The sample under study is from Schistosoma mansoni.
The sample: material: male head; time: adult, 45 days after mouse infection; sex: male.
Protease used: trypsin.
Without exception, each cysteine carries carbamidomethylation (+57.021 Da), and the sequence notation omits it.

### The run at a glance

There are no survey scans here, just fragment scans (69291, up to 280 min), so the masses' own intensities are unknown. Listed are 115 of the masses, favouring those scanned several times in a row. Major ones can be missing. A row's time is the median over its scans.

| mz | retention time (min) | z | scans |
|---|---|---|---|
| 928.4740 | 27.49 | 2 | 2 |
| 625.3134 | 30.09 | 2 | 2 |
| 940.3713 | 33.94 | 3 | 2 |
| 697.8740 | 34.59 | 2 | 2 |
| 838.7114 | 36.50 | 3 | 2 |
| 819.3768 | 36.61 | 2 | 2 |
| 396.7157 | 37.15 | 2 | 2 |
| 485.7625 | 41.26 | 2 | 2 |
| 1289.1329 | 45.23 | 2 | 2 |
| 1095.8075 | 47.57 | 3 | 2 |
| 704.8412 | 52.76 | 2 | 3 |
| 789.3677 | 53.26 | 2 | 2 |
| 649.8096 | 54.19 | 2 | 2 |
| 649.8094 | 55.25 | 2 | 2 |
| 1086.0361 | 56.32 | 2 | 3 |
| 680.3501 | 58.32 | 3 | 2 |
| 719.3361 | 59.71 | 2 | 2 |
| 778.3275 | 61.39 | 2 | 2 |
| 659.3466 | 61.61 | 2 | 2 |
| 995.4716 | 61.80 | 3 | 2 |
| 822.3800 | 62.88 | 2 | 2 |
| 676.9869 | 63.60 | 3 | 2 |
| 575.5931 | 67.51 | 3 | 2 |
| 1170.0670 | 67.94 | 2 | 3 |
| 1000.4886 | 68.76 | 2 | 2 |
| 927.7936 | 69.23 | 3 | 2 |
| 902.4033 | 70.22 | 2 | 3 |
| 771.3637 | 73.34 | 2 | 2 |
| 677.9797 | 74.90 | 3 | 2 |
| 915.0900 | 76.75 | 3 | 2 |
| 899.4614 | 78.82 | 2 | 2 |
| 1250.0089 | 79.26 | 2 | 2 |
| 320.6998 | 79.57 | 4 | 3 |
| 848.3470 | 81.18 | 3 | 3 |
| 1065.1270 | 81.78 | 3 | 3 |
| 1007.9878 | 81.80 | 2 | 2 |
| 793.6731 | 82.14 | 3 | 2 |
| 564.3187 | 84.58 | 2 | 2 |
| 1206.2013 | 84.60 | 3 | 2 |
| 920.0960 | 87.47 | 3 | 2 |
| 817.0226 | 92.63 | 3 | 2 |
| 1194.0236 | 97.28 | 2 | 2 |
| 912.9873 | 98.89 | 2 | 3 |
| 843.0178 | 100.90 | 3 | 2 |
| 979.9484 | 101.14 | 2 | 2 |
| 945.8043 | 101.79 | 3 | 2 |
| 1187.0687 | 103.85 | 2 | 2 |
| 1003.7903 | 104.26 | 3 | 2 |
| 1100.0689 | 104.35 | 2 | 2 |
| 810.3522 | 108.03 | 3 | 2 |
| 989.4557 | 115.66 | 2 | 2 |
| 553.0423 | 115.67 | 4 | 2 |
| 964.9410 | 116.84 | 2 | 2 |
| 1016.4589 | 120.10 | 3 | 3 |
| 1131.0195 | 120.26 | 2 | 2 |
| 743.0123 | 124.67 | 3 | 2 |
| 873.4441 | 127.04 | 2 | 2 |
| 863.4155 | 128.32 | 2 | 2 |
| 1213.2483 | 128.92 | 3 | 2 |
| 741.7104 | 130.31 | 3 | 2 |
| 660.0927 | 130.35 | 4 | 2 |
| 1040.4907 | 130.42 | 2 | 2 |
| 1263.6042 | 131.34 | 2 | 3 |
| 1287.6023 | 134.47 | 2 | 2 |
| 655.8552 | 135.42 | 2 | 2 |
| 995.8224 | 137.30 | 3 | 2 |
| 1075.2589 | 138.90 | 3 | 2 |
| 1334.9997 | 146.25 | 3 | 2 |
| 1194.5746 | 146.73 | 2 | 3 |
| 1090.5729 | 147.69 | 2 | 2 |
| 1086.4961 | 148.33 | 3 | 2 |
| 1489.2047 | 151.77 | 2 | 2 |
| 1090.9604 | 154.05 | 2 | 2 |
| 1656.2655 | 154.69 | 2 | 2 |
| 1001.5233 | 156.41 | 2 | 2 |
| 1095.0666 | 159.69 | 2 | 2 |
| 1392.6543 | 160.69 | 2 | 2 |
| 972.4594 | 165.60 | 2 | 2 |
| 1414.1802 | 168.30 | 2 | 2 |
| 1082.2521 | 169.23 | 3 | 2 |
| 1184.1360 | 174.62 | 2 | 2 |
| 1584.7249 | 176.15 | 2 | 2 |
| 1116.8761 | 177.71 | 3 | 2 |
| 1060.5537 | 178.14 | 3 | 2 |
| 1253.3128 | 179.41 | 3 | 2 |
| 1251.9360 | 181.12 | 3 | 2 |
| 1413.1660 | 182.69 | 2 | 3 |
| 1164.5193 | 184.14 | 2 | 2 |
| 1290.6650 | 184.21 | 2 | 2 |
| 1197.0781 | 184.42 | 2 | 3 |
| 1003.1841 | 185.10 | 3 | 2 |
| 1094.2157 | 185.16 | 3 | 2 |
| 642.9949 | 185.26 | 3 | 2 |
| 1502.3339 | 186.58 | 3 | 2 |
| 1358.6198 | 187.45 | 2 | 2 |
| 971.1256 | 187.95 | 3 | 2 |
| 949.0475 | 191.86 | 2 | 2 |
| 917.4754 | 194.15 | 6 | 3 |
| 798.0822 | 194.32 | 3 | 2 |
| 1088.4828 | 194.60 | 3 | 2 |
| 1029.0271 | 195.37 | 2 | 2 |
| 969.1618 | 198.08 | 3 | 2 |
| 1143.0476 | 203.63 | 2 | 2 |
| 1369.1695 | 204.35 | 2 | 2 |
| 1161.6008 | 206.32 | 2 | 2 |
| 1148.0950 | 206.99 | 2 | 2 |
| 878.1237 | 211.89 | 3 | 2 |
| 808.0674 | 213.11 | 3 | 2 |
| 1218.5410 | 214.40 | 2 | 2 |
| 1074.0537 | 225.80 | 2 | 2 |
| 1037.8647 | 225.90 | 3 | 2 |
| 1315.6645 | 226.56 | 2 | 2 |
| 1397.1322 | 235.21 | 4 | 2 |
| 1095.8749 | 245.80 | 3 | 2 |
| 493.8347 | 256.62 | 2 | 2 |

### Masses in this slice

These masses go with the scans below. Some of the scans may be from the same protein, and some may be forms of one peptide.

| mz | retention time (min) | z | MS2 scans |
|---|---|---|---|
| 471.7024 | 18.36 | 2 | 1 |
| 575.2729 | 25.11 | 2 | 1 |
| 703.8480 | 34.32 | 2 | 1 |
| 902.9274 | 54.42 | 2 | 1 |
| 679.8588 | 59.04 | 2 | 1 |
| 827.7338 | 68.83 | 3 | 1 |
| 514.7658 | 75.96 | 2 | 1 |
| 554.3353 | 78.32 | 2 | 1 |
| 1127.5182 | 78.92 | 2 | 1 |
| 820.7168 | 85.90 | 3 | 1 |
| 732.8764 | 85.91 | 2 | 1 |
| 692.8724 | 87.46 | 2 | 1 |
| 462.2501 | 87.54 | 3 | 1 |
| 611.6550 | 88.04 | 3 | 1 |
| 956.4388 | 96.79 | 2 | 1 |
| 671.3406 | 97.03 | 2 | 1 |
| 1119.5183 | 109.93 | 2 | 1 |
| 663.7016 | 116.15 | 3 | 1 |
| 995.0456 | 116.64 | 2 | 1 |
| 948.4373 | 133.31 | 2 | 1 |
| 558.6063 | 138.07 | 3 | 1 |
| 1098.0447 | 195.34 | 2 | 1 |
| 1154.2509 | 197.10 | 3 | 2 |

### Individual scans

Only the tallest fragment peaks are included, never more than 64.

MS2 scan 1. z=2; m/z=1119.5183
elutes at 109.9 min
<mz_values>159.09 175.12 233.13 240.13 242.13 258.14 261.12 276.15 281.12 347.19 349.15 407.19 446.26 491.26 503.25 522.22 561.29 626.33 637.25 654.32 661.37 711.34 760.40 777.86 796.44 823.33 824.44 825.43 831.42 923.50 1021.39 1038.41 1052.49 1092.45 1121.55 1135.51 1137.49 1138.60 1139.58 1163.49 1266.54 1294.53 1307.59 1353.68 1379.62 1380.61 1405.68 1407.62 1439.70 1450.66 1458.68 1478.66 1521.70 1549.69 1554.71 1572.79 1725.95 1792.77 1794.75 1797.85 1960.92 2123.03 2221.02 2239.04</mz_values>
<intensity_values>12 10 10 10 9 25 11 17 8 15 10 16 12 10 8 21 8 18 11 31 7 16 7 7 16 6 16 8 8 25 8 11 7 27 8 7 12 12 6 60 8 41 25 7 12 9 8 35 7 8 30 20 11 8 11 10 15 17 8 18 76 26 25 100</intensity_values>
Peak identities:
- 276.15: y2+
- 347.19: y3+
- 446.26: y4+
- 561.29: y5+
- 831.42: y8+
- 1092.45: b10+
- 1163.49: b11+
- 1294.53: b12+
- 1407.62: b13+
- 1478.66: b14+
- 1549.69: b15+
- 1792.77: b17+
- 258.14: y2-H2O+
- 1135.51: a11+
- 1266.54: a12+
- 1379.62: a13+
- 1450.66: a14+
- 1521.70: a15+
Suggested sequence: ADRDESSPYAAMLAAQDVAEK [99%]
Protein: Putative 40s ribosomal protein S14 (G4VHS0)

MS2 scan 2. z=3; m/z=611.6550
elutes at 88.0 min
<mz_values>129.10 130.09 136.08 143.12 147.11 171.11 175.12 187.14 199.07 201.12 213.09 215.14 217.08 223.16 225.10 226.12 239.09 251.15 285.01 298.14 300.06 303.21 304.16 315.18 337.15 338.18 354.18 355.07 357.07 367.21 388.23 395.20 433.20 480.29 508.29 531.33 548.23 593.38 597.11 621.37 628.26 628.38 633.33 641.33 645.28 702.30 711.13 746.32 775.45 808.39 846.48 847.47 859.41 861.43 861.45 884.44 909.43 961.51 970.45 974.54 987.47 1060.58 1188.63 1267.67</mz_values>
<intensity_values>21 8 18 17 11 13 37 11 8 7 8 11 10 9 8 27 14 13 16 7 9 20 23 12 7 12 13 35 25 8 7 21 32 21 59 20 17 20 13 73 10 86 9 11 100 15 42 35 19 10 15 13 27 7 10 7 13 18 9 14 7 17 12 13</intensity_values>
Peak identities:
- 175.12: y1+
- 304.16: y2+
- 433.20: y3+
- 548.23: y4+
- 645.28: y5+
- 746.32: y6+
- 859.41: y7+
- 987.47: y8+
- 171.11: b2+
- 395.20: b4+
- 508.29: b5+
- 621.37: b6+
- 846.48: b8+
- 974.54: b9+
- 628.26: y5-NH3+
- 970.45: y8-NH3+
- 143.12: a2+
- 367.21: a4+
- 480.29: a5+
- 593.38: a6+
- 187.14: int. LT-CO
- 201.12: int. IS
- 213.09: int. PD
- 215.14: int. LT
- 223.16: int. HI-CO
- 225.10: int. SH
- 226.12: int. PQ
- 251.15: int. HI
- 338.18: int. ISH
- 354.18: int. PQQ
Suggested sequence: GISHIIPQQLTPDEER [99%]
Protein: Putative l-lactate dehydrogenase (G4VRF8)
Likely co-fragmented peptide: VSELTIQVNTLTNDKR, charge 3, m/z 611.00; its peaks: y2+ 303.21, y5+ 633.33, y8+ 961.51, y9+ 1060.58, y10+ 1188.63

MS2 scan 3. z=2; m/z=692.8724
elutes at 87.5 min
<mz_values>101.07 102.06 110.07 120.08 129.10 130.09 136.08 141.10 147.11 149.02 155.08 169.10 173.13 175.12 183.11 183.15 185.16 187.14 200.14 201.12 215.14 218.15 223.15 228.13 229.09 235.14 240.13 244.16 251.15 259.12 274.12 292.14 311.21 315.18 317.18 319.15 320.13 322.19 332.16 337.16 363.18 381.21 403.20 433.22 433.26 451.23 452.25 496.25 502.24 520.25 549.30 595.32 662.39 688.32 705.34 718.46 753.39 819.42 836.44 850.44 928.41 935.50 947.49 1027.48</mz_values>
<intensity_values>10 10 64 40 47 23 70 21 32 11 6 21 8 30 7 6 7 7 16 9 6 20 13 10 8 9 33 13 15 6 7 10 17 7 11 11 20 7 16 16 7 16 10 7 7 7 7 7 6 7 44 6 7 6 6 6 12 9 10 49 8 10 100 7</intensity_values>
Peak identities:
- 147.11: y1+
- 218.15: y2+
- 381.21: y3+
- 452.25: y4+
- 549.30: y5+
- 662.39: y6+
- 935.50: y8+
- 337.16: b3+
- 836.44: b7+
- 129.10: y1-H2O+
- 130.09: y1-NH3+
- 200.14: y2-H2O+
- 201.12: y2-NH3+
- 319.15: b3-H2O+
- 320.13: b3-NH3+
- 433.22: b4-NH3+
- 520.25: b5-NH3+
- 101.07: a1+
- 322.19: int. AHL
- 332.16: int. PAY
- 403.20: int. PAYA
- 110.07: imm. H
- 136.08: imm. Y
Suggested sequence: QAHLSWLPAYAK [99%]
Protein: DUF3421 domain-containing protein (G4V6M3)

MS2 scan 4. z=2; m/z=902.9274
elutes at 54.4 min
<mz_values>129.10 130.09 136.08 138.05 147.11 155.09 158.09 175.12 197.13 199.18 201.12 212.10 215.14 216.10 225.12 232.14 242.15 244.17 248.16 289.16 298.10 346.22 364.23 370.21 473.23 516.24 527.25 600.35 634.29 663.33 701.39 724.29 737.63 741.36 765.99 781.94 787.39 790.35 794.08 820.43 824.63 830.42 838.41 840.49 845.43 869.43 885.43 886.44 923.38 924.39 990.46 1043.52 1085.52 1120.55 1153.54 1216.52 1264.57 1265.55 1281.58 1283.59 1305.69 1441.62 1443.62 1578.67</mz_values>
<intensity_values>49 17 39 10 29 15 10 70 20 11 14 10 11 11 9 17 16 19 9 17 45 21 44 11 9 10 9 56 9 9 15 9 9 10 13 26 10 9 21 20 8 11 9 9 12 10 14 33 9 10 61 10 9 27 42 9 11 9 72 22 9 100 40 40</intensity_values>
Peak identities:
- 175.12: y1+
- 289.16: y2+
- 600.35: y5+
- 701.39: y6+
- 990.46: y8+
- 1153.54: y9+
- 1281.58: y10+
- 1441.62: y11+
- 1578.67: y12+
- 364.23: b3+
- 158.09: y1-NH3+
- 1264.57: y10-NH3+
- 346.22: b3-H2O+
- 199.18: a2+
- 197.13: int. LT-H2O
- 215.14: int. LT
- 216.10: int. TN
- 298.10: int. HC
- 136.08: imm. Y
Suggested sequence: IIHCQYCETPLTNR [99%]
Protein: Protein yippee-like (c18726_g1_i1, A0A146MHE5)

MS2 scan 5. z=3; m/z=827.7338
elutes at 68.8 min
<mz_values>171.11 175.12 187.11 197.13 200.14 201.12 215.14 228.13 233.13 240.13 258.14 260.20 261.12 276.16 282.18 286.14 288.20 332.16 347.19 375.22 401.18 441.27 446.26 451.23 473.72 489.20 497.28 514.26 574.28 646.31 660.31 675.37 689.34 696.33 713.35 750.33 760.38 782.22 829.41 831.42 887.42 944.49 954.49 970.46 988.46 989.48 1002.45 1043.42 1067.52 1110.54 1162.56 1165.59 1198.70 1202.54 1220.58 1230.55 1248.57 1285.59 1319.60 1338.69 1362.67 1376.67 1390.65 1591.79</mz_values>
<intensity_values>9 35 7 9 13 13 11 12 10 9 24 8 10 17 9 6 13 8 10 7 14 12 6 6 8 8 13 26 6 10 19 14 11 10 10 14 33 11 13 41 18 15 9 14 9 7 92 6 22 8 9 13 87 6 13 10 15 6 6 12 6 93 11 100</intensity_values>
Compared with scan 1, the neutral mass is about 243.16 Da heavier. The peaks in common include that scan's y2+, y3+, y4+ and y8+.
Peak identities:
- 276.16: y2+
- 347.19: y3+
- 446.26: y4+
- 689.34: y6+
- 760.38: y7+
- 831.42: y8+
- 944.49: y9+
- 1162.56: y11+
- 451.23: b8++
- 988.46: b9+
- 1248.57: b11+
- 1319.60: b12+
- 660.31: b12++
- 1390.65: b13+
- 258.14: y2-H2O+
- 282.18: b3-NH3+
- 970.46: b9-H2O+
- 1067.52: b10-H2O+
- 1230.55: b11-H2O+
- 1220.58: a11+
- 1362.67: a13+
- 286.14: int. DVA
- 332.16: int. PYA
- 401.18: int. RDE
Suggested sequence: VKADRDESSPYAAM[Oxidation]LAAQDVAEK [98%]
Protein: Putative 40s ribosomal protein S14 (G4VHS0)

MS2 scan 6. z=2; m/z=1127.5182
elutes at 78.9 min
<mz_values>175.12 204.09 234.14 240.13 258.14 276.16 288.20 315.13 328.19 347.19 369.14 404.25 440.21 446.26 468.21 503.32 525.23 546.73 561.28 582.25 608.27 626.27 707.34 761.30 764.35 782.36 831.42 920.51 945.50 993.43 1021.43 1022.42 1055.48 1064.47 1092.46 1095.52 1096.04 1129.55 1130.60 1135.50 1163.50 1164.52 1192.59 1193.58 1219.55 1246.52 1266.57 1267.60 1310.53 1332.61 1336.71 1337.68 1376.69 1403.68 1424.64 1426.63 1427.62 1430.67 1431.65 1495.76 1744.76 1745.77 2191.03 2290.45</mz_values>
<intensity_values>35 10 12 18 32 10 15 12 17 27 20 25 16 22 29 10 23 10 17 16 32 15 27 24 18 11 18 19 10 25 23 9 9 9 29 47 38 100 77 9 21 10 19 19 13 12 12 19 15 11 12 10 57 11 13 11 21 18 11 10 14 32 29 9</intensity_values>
Compared with scan 1, this peptide measures about 16.00 Da heavier. Recurring here: that scan's b10+, b11+, y2+, y3+, y4+, y5+ and y8+. Shifted by that mass: that scan's b12+ to 1310.53.
Peak identities:
- 276.16: y2+
- 347.19: y3+
- 446.26: y4+
- 561.28: y5+
- 831.42: y8+
- 761.30: b7+
- 1021.43: b9+
- 1092.46: b10+
- 546.73: b10++
- 1163.50: b11+
- 582.25: b11++
- 1310.53: b12+
- 258.14: y2-H2O+
- 782.36: y15-NH3++
- 1246.52: b12-CH4SO+
- 993.43: a9+
- 1064.47: a10+
- 1135.50: a11+
- 1095.52: prec-CH4SO++
- 315.13: int. AQD
Suggested sequence: ADRDESSPYAAM[Oxidation]LAAQDVAEK [99%]
Protein: Putative 40s ribosomal protein S14 (G4VHS0)

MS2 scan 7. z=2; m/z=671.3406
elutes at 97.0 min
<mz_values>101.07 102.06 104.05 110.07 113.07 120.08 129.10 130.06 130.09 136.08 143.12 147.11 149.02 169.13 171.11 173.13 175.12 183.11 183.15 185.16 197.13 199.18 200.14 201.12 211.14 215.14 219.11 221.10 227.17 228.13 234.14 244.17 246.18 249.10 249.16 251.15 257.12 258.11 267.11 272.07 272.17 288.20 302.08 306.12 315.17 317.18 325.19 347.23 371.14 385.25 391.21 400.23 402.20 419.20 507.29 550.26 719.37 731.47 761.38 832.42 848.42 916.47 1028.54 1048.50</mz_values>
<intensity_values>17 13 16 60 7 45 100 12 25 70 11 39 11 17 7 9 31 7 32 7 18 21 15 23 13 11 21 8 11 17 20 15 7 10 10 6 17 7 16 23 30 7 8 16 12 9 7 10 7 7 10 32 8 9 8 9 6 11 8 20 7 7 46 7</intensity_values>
Peak identities:
- 147.11: y1+
- 246.18: y2+
- 272.07: b2+
- 371.14: b3+
- 129.10: y1-H2O+
- 130.09: y1-NH3+
- 101.07: imm. Q
- 102.06: imm. E
Suggested sequence: [Gln->pyro-Glu]-QCVQEQINIVK [90%]
Protein: Putative l-lactate dehydrogenase (G4VRF8)

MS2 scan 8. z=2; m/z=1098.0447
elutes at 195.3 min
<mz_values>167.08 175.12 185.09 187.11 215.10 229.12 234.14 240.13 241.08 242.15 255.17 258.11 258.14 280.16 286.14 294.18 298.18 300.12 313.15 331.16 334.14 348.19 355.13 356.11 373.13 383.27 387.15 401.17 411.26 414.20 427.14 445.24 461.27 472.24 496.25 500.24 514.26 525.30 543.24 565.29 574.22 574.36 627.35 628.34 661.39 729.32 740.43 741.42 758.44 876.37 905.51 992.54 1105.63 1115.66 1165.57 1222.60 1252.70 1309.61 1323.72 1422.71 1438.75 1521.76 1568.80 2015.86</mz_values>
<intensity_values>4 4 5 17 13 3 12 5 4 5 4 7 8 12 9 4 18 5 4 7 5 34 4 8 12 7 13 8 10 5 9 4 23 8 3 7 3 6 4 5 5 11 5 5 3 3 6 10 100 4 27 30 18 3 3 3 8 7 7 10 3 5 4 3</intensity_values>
Peak identities:
- 234.14: y2+
- 348.19: y3+
- 461.27: y4+
- 574.36: y5+
- 661.39: y6+
- 758.44: y7+
- 905.51: y8+
- 992.54: y9+
- 1105.63: y10+
- 1252.70: y11+
- 1323.72: y12+
- 1438.75: y13+
- 215.10: b2+
- 387.15: b4+
- 500.24: b5+
- 331.16: y3-NH3+
- 740.43: y7-H2O+
- 741.42: y7-NH3+
- 187.11: a2+
- 472.24: a5+
- 185.09: int. PS
- 242.15: int. IQ
- 258.11: int. QE
- 280.16: int. PSL-H2O
- 286.14: int. N[Deamidated]GI
- 298.18: int. PSL
- 334.14: int. DAF
- 355.13: int. QED-H2O
- 373.13: int. QED
- 411.26: int. PSLI
- 414.20: int. N[Deamidated]GIQ
- 445.24: int. LSFP
- 525.30: int. PSLIN
Suggested sequence: DVN[Deamidated]GIQEDAFLSFPSLINSK [98%]
Protein: Putative l-lactate dehydrogenase (G4VRF8)

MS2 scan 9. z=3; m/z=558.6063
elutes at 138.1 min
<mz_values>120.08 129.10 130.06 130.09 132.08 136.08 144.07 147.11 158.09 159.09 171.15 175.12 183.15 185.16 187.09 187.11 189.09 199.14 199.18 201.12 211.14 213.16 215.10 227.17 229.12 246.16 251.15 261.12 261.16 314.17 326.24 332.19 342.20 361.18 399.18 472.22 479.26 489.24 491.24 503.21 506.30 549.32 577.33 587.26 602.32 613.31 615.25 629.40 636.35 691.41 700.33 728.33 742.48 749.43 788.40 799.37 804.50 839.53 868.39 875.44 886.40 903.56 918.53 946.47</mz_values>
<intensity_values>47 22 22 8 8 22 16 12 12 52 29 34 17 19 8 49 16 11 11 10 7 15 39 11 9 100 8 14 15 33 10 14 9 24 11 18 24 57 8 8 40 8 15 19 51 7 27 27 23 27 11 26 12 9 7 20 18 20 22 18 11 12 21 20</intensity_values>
Peak identities:
- 175.12: y1+
- 246.16: y2+
- 361.18: y3+
- 489.24: y4+
- 602.32: y5+
- 788.40: y6+
- 875.44: y7+
- 946.47: y8+
- 615.25: b5+
- 728.33: b6+
- 799.37: b7+
- 886.40: b8+
- 158.09: y1-NH3+
- 472.22: y4-NH3+
- 868.39: b8-H2O+
- 189.09: a2+
- 587.26: a5+
- 251.15: int. HL
- 399.18: int. FNH
- 120.08: imm. F
- 159.09: imm. W
Suggested sequence: DTFNHLASWLQDAR [99%]
Protein: Putative rab-2,4,14 (G4VQ12)

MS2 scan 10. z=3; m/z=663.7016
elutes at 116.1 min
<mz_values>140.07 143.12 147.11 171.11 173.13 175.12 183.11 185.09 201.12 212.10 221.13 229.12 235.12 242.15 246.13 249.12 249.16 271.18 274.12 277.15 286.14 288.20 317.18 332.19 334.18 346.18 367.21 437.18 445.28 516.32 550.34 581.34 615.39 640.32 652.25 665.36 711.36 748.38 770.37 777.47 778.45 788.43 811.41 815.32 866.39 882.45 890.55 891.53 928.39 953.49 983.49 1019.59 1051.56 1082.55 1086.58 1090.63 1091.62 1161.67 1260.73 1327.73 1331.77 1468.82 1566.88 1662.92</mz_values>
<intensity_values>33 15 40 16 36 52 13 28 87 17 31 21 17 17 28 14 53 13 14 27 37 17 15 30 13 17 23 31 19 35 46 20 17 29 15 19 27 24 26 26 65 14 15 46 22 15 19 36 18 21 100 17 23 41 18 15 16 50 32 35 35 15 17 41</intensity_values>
Peak identities:
- 175.12: y1+
- 288.20: y2+
- 550.34: y4+
- 777.47: y6+
- 890.55: y7+
- 1019.59: y8+
- 1090.63: y9+
- 1161.67: y10+
- 581.34: y10++
- 1260.73: y11+
- 1331.77: y12+
- 1468.82: y13+
- 1662.92: y15+
- 271.18: y2-NH3+
- 212.10: b2-H2O+
- 640.32: b6-H2O+
- 711.36: b7-H2O+
- 811.41: b8-NH3+
- 882.45: b9-NH3+
- 953.49: b10-NH3+
- 242.15: int. AVA
Suggested sequence: QTPPPHAVAAELNIYVIR [99%]
Protein: DUF3421 domain-containing protein (G4V6M3)

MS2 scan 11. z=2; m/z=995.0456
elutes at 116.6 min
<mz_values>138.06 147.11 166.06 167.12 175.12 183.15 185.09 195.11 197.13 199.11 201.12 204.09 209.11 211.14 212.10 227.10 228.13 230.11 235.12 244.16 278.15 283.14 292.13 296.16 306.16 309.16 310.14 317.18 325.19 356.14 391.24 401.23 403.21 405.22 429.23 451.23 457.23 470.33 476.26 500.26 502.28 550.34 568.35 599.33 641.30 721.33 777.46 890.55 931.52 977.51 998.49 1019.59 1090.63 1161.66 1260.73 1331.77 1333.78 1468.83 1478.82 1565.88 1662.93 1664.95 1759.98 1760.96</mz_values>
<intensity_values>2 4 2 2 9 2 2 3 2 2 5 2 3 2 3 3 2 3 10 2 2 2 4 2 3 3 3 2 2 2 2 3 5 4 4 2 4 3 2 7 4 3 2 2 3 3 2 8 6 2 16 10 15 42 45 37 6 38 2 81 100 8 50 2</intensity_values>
Same neutral mass as scan 10, in a different charge state and at about the same time. The peaks in common include that scan's y7+, y8+, y9+, y10+, y11+, y12+, y13+ and y15+.
Peak identities:
- 175.12: y1+
- 550.34: y4+
- 777.46: y6+
- 890.55: y7+
- 1019.59: y8+
- 1090.63: y9+
- 1161.66: y10+
- 1260.73: y11+
- 1331.77: y12+
- 1468.83: y13+
- 1565.88: y14+
- 1662.93: y15+
- 1759.98: y16+
- 230.11: b2+
- 212.10: b2-H2O+
- 309.16: b3-H2O+
- 310.14: b3-NH3+
- 641.30: b6-NH3+
- 167.12: int. PP-CO
- 195.11: int. PP
- 199.11: int. TP
- 228.13: int. LN
- 235.12: int. PH
- 278.15: int. TPP-H2O
- 296.16: int. TPP
- 306.16: int. PHA
- 403.21: int. PPHA
- 405.22: int. PHAV
- 429.23: int. PPPH
- 476.26: int. PHAVA
- 500.26: int. PPPHA
- 502.28: int. PPHAV
- 599.33: int. PPPHAV
Suggested sequence: QTPPPHAVAAELNIYVIR [99%]
Protein: DUF3421 domain-containing protein (G4V6M3)

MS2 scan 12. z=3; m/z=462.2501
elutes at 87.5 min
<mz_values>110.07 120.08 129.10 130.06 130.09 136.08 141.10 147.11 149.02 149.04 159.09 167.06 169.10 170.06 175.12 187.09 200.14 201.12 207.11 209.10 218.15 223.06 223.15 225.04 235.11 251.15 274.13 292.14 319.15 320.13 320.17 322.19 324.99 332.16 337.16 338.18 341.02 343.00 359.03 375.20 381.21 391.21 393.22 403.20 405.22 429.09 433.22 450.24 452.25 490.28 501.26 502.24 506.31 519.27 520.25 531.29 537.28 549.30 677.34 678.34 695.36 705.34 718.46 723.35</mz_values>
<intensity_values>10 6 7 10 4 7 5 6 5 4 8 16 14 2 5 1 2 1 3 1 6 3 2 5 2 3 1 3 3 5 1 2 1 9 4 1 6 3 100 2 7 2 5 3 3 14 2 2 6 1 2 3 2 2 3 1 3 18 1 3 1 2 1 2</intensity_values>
Same neutral mass as scan 3, at another charge and at about the same time. The peaks in common include that scan's b3+, y1+, y2+, y3+, y4+ and y5+.
Peak identities:
- 147.11: y1+
- 218.15: y2+
- 381.21: y3+
- 452.25: y4+
- 549.30: y5+
- 337.16: b3+
- 450.24: b4+
- 537.28: b5+
- 723.35: b6+
- 129.10: y1-H2O+
- 130.09: y1-NH3+
- 200.14: y2-H2O+
- 201.12: y2-NH3+
- 319.15: b3-H2O+
- 320.13: b3-NH3+
- 433.22: b4-NH3+
- 519.27: b5-H2O+
- 520.25: b5-NH3+
- 705.34: b6-H2O+
- 695.36: a6+
- 322.19: int. AHL
- 332.16: int. PAY
- 403.20: int. PAYA
- 110.07: imm. H
- 136.08: imm. Y
- 159.09: imm. W
Suggested sequence: QAHLSWLPAYAK [99%]
Protein: DUF3421 domain-containing protein (G4V6M3)

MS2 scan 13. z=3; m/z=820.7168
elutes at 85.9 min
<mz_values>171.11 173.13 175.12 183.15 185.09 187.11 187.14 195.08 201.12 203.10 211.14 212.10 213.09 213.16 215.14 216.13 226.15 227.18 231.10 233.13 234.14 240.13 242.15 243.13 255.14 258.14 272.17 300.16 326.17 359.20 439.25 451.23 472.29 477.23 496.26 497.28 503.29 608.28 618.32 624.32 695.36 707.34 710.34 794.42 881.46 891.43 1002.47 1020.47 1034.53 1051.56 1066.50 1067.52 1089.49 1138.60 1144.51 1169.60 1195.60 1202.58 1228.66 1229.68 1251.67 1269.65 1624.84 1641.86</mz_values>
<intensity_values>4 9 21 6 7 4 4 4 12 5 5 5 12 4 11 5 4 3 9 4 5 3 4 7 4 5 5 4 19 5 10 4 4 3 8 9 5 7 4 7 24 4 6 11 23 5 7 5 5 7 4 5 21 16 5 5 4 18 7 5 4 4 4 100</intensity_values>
Peak identities:
- 175.12: y1+
- 272.17: y2+
- 359.20: y3+
- 496.26: y4+
- 624.32: y5+
- 695.36: y6+
- 794.42: y7+
- 881.46: y8+
- 1051.56: y10+
- 1138.60: y11+
- 1251.67: y12+
- 1067.52: y19++
- 212.10: b2+
- 255.14: y2-NH3+
- 1034.53: y10-NH3+
- 195.08: b2-NH3+
- 240.13: int. LSG-H2O
- 258.14: int. LSG
Suggested sequence: NPDAYHTCYSLSGLSVAQHSPR [99%]
Protein: Protein farnesyltransferase subunit beta (A0A5K4FCZ0)
Likely co-fragmented peptide: DPILLSGTHVMEGSGK, charge 2, m/z 820.92; its peaks: b2+ 213.09, b3+ 326.17, b4+ 439.25, y5+ 477.23, y7+ 707.34, y11+ 1089.49, y12+ 1202.58

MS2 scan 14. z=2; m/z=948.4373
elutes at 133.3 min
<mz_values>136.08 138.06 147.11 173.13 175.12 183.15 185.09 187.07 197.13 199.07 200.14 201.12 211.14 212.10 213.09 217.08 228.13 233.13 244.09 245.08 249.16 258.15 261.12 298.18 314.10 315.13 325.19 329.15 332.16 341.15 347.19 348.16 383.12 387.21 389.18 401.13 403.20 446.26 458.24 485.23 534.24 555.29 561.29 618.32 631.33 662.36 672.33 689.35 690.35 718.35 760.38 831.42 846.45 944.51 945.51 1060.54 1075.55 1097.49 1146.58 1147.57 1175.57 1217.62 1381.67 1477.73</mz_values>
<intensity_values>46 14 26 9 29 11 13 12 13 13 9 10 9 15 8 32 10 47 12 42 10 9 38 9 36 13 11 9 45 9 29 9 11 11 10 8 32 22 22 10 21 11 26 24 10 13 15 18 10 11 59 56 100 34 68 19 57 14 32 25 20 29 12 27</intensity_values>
Against scan 1, the neutral mass is about 342.16 Da lighter. Recurring here: scan 1's y3+, y4+, y5+ and y8+.
Peak identities:
- 147.11: y1+
- 347.19: y3+
- 446.26: y4+
- 561.29: y5+
- 689.35: y6+
- 760.38: y7+
- 831.42: y8+
- 944.51: y9+
- 1075.55: y10+
- 1146.58: y11+
- 1217.62: y12+
- 1477.73: y14+
- 245.08: b2+
- 258.15: y2-H2O+
- 672.33: y6-NH3+
- 314.10: b3-H2O+
- 401.13: b4-H2O+
- 217.08: a2+
- 185.09: int. SP
- 233.13: int. PY-CO
- 244.09: int. QD
- 261.12: int. PY
- 315.13: int. AQD
- 332.16: int. PYA
- 348.16: int. SPY
- 387.21: int. AAML
- 403.20: int. PYAA
- 534.24: int. PYAAM
- 136.08: imm. Y
Suggested sequence: DESSPYAAMLAAQDVAEK [99%]
Protein: Putative 40s ribosomal protein S14 (G4VHS0)
Likely co-fragmented peptide: LKNEPNLVLAAM[Oxidation]DATANDVPSPYQVR, charge 3, m/z 948.15; its peaks: y1+ 175.12, y5+ 662.36, y7+ 846.45, y8+ 945.51, y9+ 1060.54

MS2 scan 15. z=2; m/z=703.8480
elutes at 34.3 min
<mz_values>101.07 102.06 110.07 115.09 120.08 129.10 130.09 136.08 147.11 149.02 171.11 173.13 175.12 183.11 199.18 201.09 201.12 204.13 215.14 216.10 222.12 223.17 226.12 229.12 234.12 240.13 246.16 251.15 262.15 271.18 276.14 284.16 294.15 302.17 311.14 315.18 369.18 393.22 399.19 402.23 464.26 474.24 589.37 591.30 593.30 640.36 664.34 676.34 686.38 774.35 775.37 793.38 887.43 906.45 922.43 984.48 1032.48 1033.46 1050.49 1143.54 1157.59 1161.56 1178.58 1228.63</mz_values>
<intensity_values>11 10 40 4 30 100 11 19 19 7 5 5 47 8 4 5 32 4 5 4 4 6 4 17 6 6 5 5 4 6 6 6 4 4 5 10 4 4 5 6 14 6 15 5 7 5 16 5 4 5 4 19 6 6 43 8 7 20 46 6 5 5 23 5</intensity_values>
Peak identities:
- 175.12: y1+
- 246.16: y2+
- 393.22: y3+
- 464.26: y4+
- 593.30: y5+
- 664.34: y6+
- 793.38: y7+
- 922.43: y8+
- 1050.49: y9+
- 1178.58: y10+
- 229.12: b2+
- 775.37: y7-H2O+
- 1032.48: y9-H2O+
- 1033.46: y9-NH3+
- 399.19: b7-NH3++
- 102.06: a1+
- 201.12: a2+
- 201.09: int. EA
- 101.07: imm. Q
- 120.08: imm. F
Suggested sequence: EVKQEEAEAFAR [99%]
Protein: Putative rab-2,4,14 (G4VQ12)

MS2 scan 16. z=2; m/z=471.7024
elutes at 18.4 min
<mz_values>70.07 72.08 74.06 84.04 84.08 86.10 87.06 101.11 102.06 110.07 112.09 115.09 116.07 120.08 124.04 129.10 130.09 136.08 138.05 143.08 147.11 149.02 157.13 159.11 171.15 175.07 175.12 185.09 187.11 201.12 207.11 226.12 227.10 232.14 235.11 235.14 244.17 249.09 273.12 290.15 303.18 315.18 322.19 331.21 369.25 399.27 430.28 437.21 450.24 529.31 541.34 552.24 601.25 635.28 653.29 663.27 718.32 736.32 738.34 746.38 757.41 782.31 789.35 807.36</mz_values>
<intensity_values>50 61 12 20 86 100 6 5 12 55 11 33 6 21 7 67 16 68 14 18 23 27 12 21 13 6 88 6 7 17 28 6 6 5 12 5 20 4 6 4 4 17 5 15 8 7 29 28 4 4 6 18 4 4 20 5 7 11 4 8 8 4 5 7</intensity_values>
Peak identities:
- 175.12: y1+
- 290.15: y2+
- 437.21: y3+
- 552.24: y4+
- 653.29: y5+
- 143.08: b2+
- 273.12: y2-NH3+
- 635.28: y5-H2O+
- 736.32: y6-CH4SO+
- 782.31: y6-H2O+
- 807.36: y7-CH4SO+
- 226.12: b3-CH4SO+
- 115.09: a2+
- 74.06: imm. T
- 112.09: imm. R-NH3
- 120.08: imm. F
Suggested sequence: AAM[Oxidation]TDFDR [99%]
Protein: Large ribosomal subunit protein eL14 (Q15ER7)

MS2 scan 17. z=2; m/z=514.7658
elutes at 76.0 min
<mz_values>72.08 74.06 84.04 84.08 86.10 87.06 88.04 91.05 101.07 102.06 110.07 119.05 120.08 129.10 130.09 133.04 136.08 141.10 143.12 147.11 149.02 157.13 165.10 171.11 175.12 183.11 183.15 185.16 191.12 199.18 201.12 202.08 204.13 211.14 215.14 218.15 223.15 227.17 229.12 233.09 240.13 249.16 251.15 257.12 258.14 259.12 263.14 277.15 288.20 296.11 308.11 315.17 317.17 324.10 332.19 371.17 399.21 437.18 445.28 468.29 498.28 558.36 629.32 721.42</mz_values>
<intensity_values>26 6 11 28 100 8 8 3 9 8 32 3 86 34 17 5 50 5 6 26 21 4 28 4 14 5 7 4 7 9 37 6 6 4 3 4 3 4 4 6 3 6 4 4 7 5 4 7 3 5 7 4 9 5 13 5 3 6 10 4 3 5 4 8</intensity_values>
Peak identities:
- 147.11: y1+
- 332.19: y3+
- 445.28: y4+
- 558.36: y5+
- 721.42: y6+
- 308.11: b2+
- 129.10: y1-H2O+
- 130.09: y1-NH3+
- 258.14: y2-NH3+
- 315.17: y3-NH3+
- 143.12: int. LG-CO
- 171.11: int. LG
- 199.18: int. LL-CO
- 227.17: int. LL
- 249.16: int. YL-CO
- 277.15: int. YL
- 296.11: int. CY-CO
- 324.10: int. CY
- 437.18: int. CYL
- 84.04: imm. Q-NH3
- 84.08: imm. K-NH3
- 86.10: imm. L/I
- 101.07: imm. Q
- 120.08: imm. F
- 133.04: imm. C(cam)
- 136.08: imm. Y
Suggested sequence: FCYLLGQK [99%]
Protein: Putative l-lactate dehydrogenase (G4VRF8)

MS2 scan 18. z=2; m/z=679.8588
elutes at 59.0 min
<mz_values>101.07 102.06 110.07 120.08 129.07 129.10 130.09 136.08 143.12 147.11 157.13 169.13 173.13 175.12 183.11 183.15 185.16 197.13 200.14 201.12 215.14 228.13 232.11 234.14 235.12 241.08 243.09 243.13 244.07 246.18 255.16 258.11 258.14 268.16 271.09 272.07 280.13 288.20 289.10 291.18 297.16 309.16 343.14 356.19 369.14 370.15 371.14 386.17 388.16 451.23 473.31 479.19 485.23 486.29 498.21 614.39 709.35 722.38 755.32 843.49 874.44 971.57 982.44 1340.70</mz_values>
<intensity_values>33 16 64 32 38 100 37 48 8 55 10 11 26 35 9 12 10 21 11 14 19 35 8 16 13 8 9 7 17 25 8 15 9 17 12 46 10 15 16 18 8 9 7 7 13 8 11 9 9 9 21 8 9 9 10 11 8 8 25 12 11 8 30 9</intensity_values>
Relative to scan 7, this peptide measures about 17.04 Da heavier. The peaks in common include that scan's y1+ and y2+. Shifted by that mass: that scan's b3+ to 388.16.
Peak identities:
- 147.11: y1+
- 246.18: y2+
- 473.31: y4+
- 843.49: y7+
- 289.10: b2+
- 388.16: b3+
- 129.10: y1-H2O+
- 130.09: y1-NH3+
- 271.09: b2-H2O+
- 272.07: b2-NH3+
- 370.15: b3-H2O+
- 371.14: b3-NH3+
- 498.21: b4-H2O+
- 755.32: b6-H2O+
- 982.44: b8-H2O+
- 101.07: a1+
- 356.19: int. QIN
- 386.17: int. QEQ
- 485.23: int. VQEQ
- 102.06: imm. E
Suggested sequence: QCVQEQINIVK [99%]
Protein: Putative l-lactate dehydrogenase (G4VRF8)

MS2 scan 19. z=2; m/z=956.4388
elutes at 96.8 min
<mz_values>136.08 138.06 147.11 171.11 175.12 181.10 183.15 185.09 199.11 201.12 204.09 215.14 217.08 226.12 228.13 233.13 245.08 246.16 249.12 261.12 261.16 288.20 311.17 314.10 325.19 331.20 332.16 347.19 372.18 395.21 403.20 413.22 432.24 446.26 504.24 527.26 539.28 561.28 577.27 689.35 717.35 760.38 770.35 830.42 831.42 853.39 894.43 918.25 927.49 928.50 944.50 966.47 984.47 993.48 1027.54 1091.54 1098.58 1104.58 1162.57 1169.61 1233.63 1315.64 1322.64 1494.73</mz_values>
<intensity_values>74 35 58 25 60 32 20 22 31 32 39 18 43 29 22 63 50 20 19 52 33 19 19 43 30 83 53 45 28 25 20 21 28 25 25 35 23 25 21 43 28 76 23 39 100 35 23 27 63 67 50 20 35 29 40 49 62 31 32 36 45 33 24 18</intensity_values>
Compared with scan 14, this peptide measures about 16.00 Da heavier. Recurring here: that scan's y1+, y3+, y4+, y5+, y6+, y7+, y8+ and y9+. Moved by the same mass: that scan's y10+ to 1091.54, y11+ to 1162.57, y12+ to 1233.63.
Peak identities:
- 147.11: y1+
- 347.19: y3+
- 446.26: y4+
- 561.28: y5+
- 689.35: y6+
- 760.38: y7+
- 831.42: y8+
- 944.50: y9+
- 1091.54: y10+
- 1162.57: y11+
- 1233.63: y12+
- 245.08: b2+
- 927.49: y9-NH3+
- 1027.54: y10-CH4SO+
- 1098.58: y11-CH4SO+
- 1169.61: y12-CH4SO+
- 314.10: b3-H2O+
- 217.08: a2+
- 332.16: int. PYA
- 403.20: int. PYAA
- 136.08: imm. Y
Suggested sequence: DESSPYAAM[Oxidation]LAAQDVAEK [99%]
Protein: Putative 40s ribosomal protein S14 (G4VHS0)
Likely co-fragmented peptide: EFLHENTIPINVDQNK, charge 2, m/z 955.98; its peaks: y2+ 261.16, y4+ 504.24, b4+ 527.26, y6+ 717.35, b6+ 770.35, b8+ 984.47

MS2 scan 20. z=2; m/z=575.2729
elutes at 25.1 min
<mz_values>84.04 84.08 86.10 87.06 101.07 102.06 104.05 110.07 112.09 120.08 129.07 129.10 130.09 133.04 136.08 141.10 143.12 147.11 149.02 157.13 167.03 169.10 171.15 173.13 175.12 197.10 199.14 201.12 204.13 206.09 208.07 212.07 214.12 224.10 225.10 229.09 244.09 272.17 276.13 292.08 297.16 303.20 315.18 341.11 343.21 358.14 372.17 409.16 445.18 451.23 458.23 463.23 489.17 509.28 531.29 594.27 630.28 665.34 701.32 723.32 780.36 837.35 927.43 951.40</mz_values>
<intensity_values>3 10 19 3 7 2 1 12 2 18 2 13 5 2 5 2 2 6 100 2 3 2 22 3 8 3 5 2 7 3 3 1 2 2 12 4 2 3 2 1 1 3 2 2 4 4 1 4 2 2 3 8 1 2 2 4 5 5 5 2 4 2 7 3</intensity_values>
Peak identities:
- 147.11: y1+
- 204.13: y2+
- 303.20: y3+
- 463.23: y4+
- 594.27: y5+
- 723.32: y6+
- 837.35: y7+
- 951.40: y8+
- 199.14: b2+
- 129.10: y1-H2O+
- 130.09: y1-NH3+
- 171.15: a2+
- 84.04: imm. E-H2O
- 84.08: imm. K-NH3
- 87.06: imm. N
- 102.06: imm. E
- 104.05: imm. M
- 133.04: imm. C(cam)
Suggested sequence: VVNNEMCVGK [99%]
Protein: DUF3421 domain-containing protein (G4V6M3)

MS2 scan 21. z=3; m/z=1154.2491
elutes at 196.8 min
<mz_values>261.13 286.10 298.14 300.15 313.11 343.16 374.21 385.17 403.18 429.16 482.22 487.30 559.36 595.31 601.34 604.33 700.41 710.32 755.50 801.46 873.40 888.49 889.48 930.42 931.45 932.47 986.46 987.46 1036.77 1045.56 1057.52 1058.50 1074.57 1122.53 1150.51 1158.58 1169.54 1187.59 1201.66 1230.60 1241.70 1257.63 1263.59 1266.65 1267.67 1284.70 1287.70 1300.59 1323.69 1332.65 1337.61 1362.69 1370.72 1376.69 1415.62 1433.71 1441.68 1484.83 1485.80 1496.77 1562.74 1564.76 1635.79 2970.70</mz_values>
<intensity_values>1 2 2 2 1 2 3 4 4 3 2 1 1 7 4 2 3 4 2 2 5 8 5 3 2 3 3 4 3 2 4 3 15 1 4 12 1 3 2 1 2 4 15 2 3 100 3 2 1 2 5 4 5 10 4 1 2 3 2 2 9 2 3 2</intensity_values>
Peak identities:
- 374.21: y4+
- 487.30: y5+
- 601.34: y6+
- 700.41: y7+
- 801.46: y8+
- 888.49: y9+
- 1074.57: y10+
- 1284.70: y12+
- 1484.83: y14+
- 930.42: b9+
- 987.46: b10+
- 1150.51: b11+
- 1263.59: b12+
- 1376.69: b13+
- 1433.71: b14+
- 1562.74: b15+
- 931.45: b18++
- 1057.52: y10-NH3+
- 1267.67: y12-NH3+
- 1257.63: y24-NH3++
- 300.15: int. IGE
Suggested sequence: FSVDASSVHGYIIGELGEN[Deamidated]SIPLWSTVNIAGAR [70%] or FSVDASSVHGYIIGELGENSIPLWSTVNIAGAR isolated at M+1 [20%]
Protein: Putative l-lactate dehydrogenase (G4VRF8)

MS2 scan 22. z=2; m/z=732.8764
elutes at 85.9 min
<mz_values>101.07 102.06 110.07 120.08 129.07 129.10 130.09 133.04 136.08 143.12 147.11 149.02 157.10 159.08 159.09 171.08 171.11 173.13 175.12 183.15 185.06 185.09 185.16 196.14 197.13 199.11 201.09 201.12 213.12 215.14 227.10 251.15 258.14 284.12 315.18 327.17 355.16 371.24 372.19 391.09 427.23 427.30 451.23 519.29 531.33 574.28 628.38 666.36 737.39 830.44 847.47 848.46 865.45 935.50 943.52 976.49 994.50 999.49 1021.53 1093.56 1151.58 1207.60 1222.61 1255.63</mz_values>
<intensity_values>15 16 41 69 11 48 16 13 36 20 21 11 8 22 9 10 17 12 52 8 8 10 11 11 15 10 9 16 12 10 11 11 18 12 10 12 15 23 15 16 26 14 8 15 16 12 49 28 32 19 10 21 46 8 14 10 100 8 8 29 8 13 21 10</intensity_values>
Peak identities:
- 175.12: y1+
- 519.29: y5+
- 666.36: y6+
- 737.39: y7+
- 865.45: y8+
- 994.50: y9+
- 1093.56: y10+
- 1207.60: y11+
- 159.08: b2+
- 258.14: b3+
- 372.19: b4+
- 976.49: y9-H2O+
- 355.16: b4-NH3+
- 999.49: b10-H2O+
- 101.07: imm. Q
- 102.06: imm. E
- 120.08: imm. F
Suggested sequence: TGVNVEQAFATTAR [99%]
Protein: Putative rab-2,4,14 (G4VQ12)

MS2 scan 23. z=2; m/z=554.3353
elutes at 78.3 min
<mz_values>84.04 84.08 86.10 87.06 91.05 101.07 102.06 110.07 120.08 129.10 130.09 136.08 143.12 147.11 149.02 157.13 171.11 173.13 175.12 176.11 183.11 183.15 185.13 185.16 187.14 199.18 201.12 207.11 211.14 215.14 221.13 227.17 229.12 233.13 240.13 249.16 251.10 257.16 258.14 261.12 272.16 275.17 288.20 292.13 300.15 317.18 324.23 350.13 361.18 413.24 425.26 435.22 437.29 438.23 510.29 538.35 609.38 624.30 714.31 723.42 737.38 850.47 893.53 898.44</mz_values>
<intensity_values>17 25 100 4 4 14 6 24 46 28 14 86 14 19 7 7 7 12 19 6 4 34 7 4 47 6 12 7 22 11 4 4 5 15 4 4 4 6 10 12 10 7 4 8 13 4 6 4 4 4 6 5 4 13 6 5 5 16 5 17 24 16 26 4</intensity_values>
Peak identities:
- 175.12: y1+
- 288.20: y2+
- 425.26: y3+
- 538.35: y4+
- 609.38: y5+
- 723.42: y6+
- 893.53: y8+
- 215.14: b2+
- 272.16: b3+
- 187.14: a2+
- 86.10: imm. L/I
- 87.06: imm. N
- 110.07: imm. H
Suggested sequence: TLGINALHIR [99%]
Protein: Putative 40s ribosomal protein S14 (G4VHS0)

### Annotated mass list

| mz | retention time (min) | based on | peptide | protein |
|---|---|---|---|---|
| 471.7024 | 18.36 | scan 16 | AAM[Oxidation]TDFDR | Large ribosomal subunit protein eL14 (Q15ER7) |
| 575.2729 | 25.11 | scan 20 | VVNNEMCVGK | DUF3421 domain-containing protein (G4V6M3) |
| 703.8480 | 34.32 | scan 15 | EVKQEEAEAFAR | Putative rab-2,4,14 (G4VQ12) |
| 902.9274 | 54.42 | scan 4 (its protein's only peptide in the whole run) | IIHCQYCETPLTNR | Protein yippee-like (A0A146MHE5) (rests on one peptide) |
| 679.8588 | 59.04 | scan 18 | QCVQEQINIVK | Putative l-lactate dehydrogenase (G4VRF8) |
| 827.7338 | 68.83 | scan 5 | VKADRDESSPYAAM[Oxidation]LAAQDVAEK | Putative 40s ribosomal protein S14 (G4VHS0) |
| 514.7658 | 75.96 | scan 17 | FCYLLGQK | Putative l-lactate dehydrogenase (G4VRF8) |
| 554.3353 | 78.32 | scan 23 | TLGINALHIR | Putative 40s ribosomal protein S14 (G4VHS0) |
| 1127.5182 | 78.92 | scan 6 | ADRDESSPYAAM[Oxidation]LAAQDVAEK | Putative 40s ribosomal protein S14 (G4VHS0) |
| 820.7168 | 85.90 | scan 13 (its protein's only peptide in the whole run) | NPDAYHTCYSLSGLSVAQHSPR | Protein farnesyltransferase subunit beta (A0A5K4FCZ0) (rests on one peptide) |
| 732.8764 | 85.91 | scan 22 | TGVNVEQAFATTAR | Putative rab-2,4,14 (G4VQ12) |
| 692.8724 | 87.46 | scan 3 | QAHLSWLPAYAK | DUF3421 domain-containing protein (G4V6M3) |
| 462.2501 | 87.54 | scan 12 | QAHLSWLPAYAK | DUF3421 domain-containing protein (G4V6M3) |
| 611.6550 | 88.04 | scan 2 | GISHIIPQQLTPDEER | Putative l-lactate dehydrogenase (G4VRF8) |
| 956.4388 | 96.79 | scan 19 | DESSPYAAM[Oxidation]LAAQDVAEK | Putative 40s ribosomal protein S14 (G4VHS0) |
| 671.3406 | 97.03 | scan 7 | [Gln->pyro-Glu]-QCVQEQINIVK | Putative l-lactate dehydrogenase (G4VRF8) |
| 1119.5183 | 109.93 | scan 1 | ADRDESSPYAAMLAAQDVAEK | Putative 40s ribosomal protein S14 (G4VHS0) |
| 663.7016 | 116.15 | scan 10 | QTPPPHAVAAELNIYVIR | DUF3421 domain-containing protein (G4V6M3) |
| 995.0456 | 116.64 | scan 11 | QTPPPHAVAAELNIYVIR | DUF3421 domain-containing protein (G4V6M3) |
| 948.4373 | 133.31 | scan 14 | DESSPYAAMLAAQDVAEK | Putative 40s ribosomal protein S14 (G4VHS0) |
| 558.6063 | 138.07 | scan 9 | DTFNHLASWLQDAR | Putative rab-2,4,14 (G4VQ12) |
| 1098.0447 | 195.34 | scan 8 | DVN[Deamidated]GIQEDAFLSFPSLINSK | Putative l-lactate dehydrogenase (G4VRF8) |
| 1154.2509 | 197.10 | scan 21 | FSVDASSVHGYIIGELGEN[Deamidated]SIPLWSTVNIAGAR (uncertain) | Putative l-lactate dehydrogenase (G4VRF8) |

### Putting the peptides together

- Scans 1, 5, 6, 14, 19 and 23: 4 peptides of Putative 40s ribosomal protein S14 (G4VHS0). These scans cover residues 63-85 and 88-97 of its 152 residues.
- Scans 2, 7, 8, 17, 18 and 21: 5 peptides of Putative l-lactate dehydrogenase (G4VRF8). These scans cover residues 165-205, 274-309 and 313-323 of its 327 residues.
- Scans 3, 10, 11, 12 and 20: 3 peptides of DUF3421 domain-containing protein (G4V6M3). These scans cover residues 9-38 and 118-127 of its 156 residues.
- Scans 9, 15 and 22: 3 peptides of Putative rab-2,4,14 (G4VQ12). These scans cover residues 92-105, 128-139 and 152-165 of its 216 residues.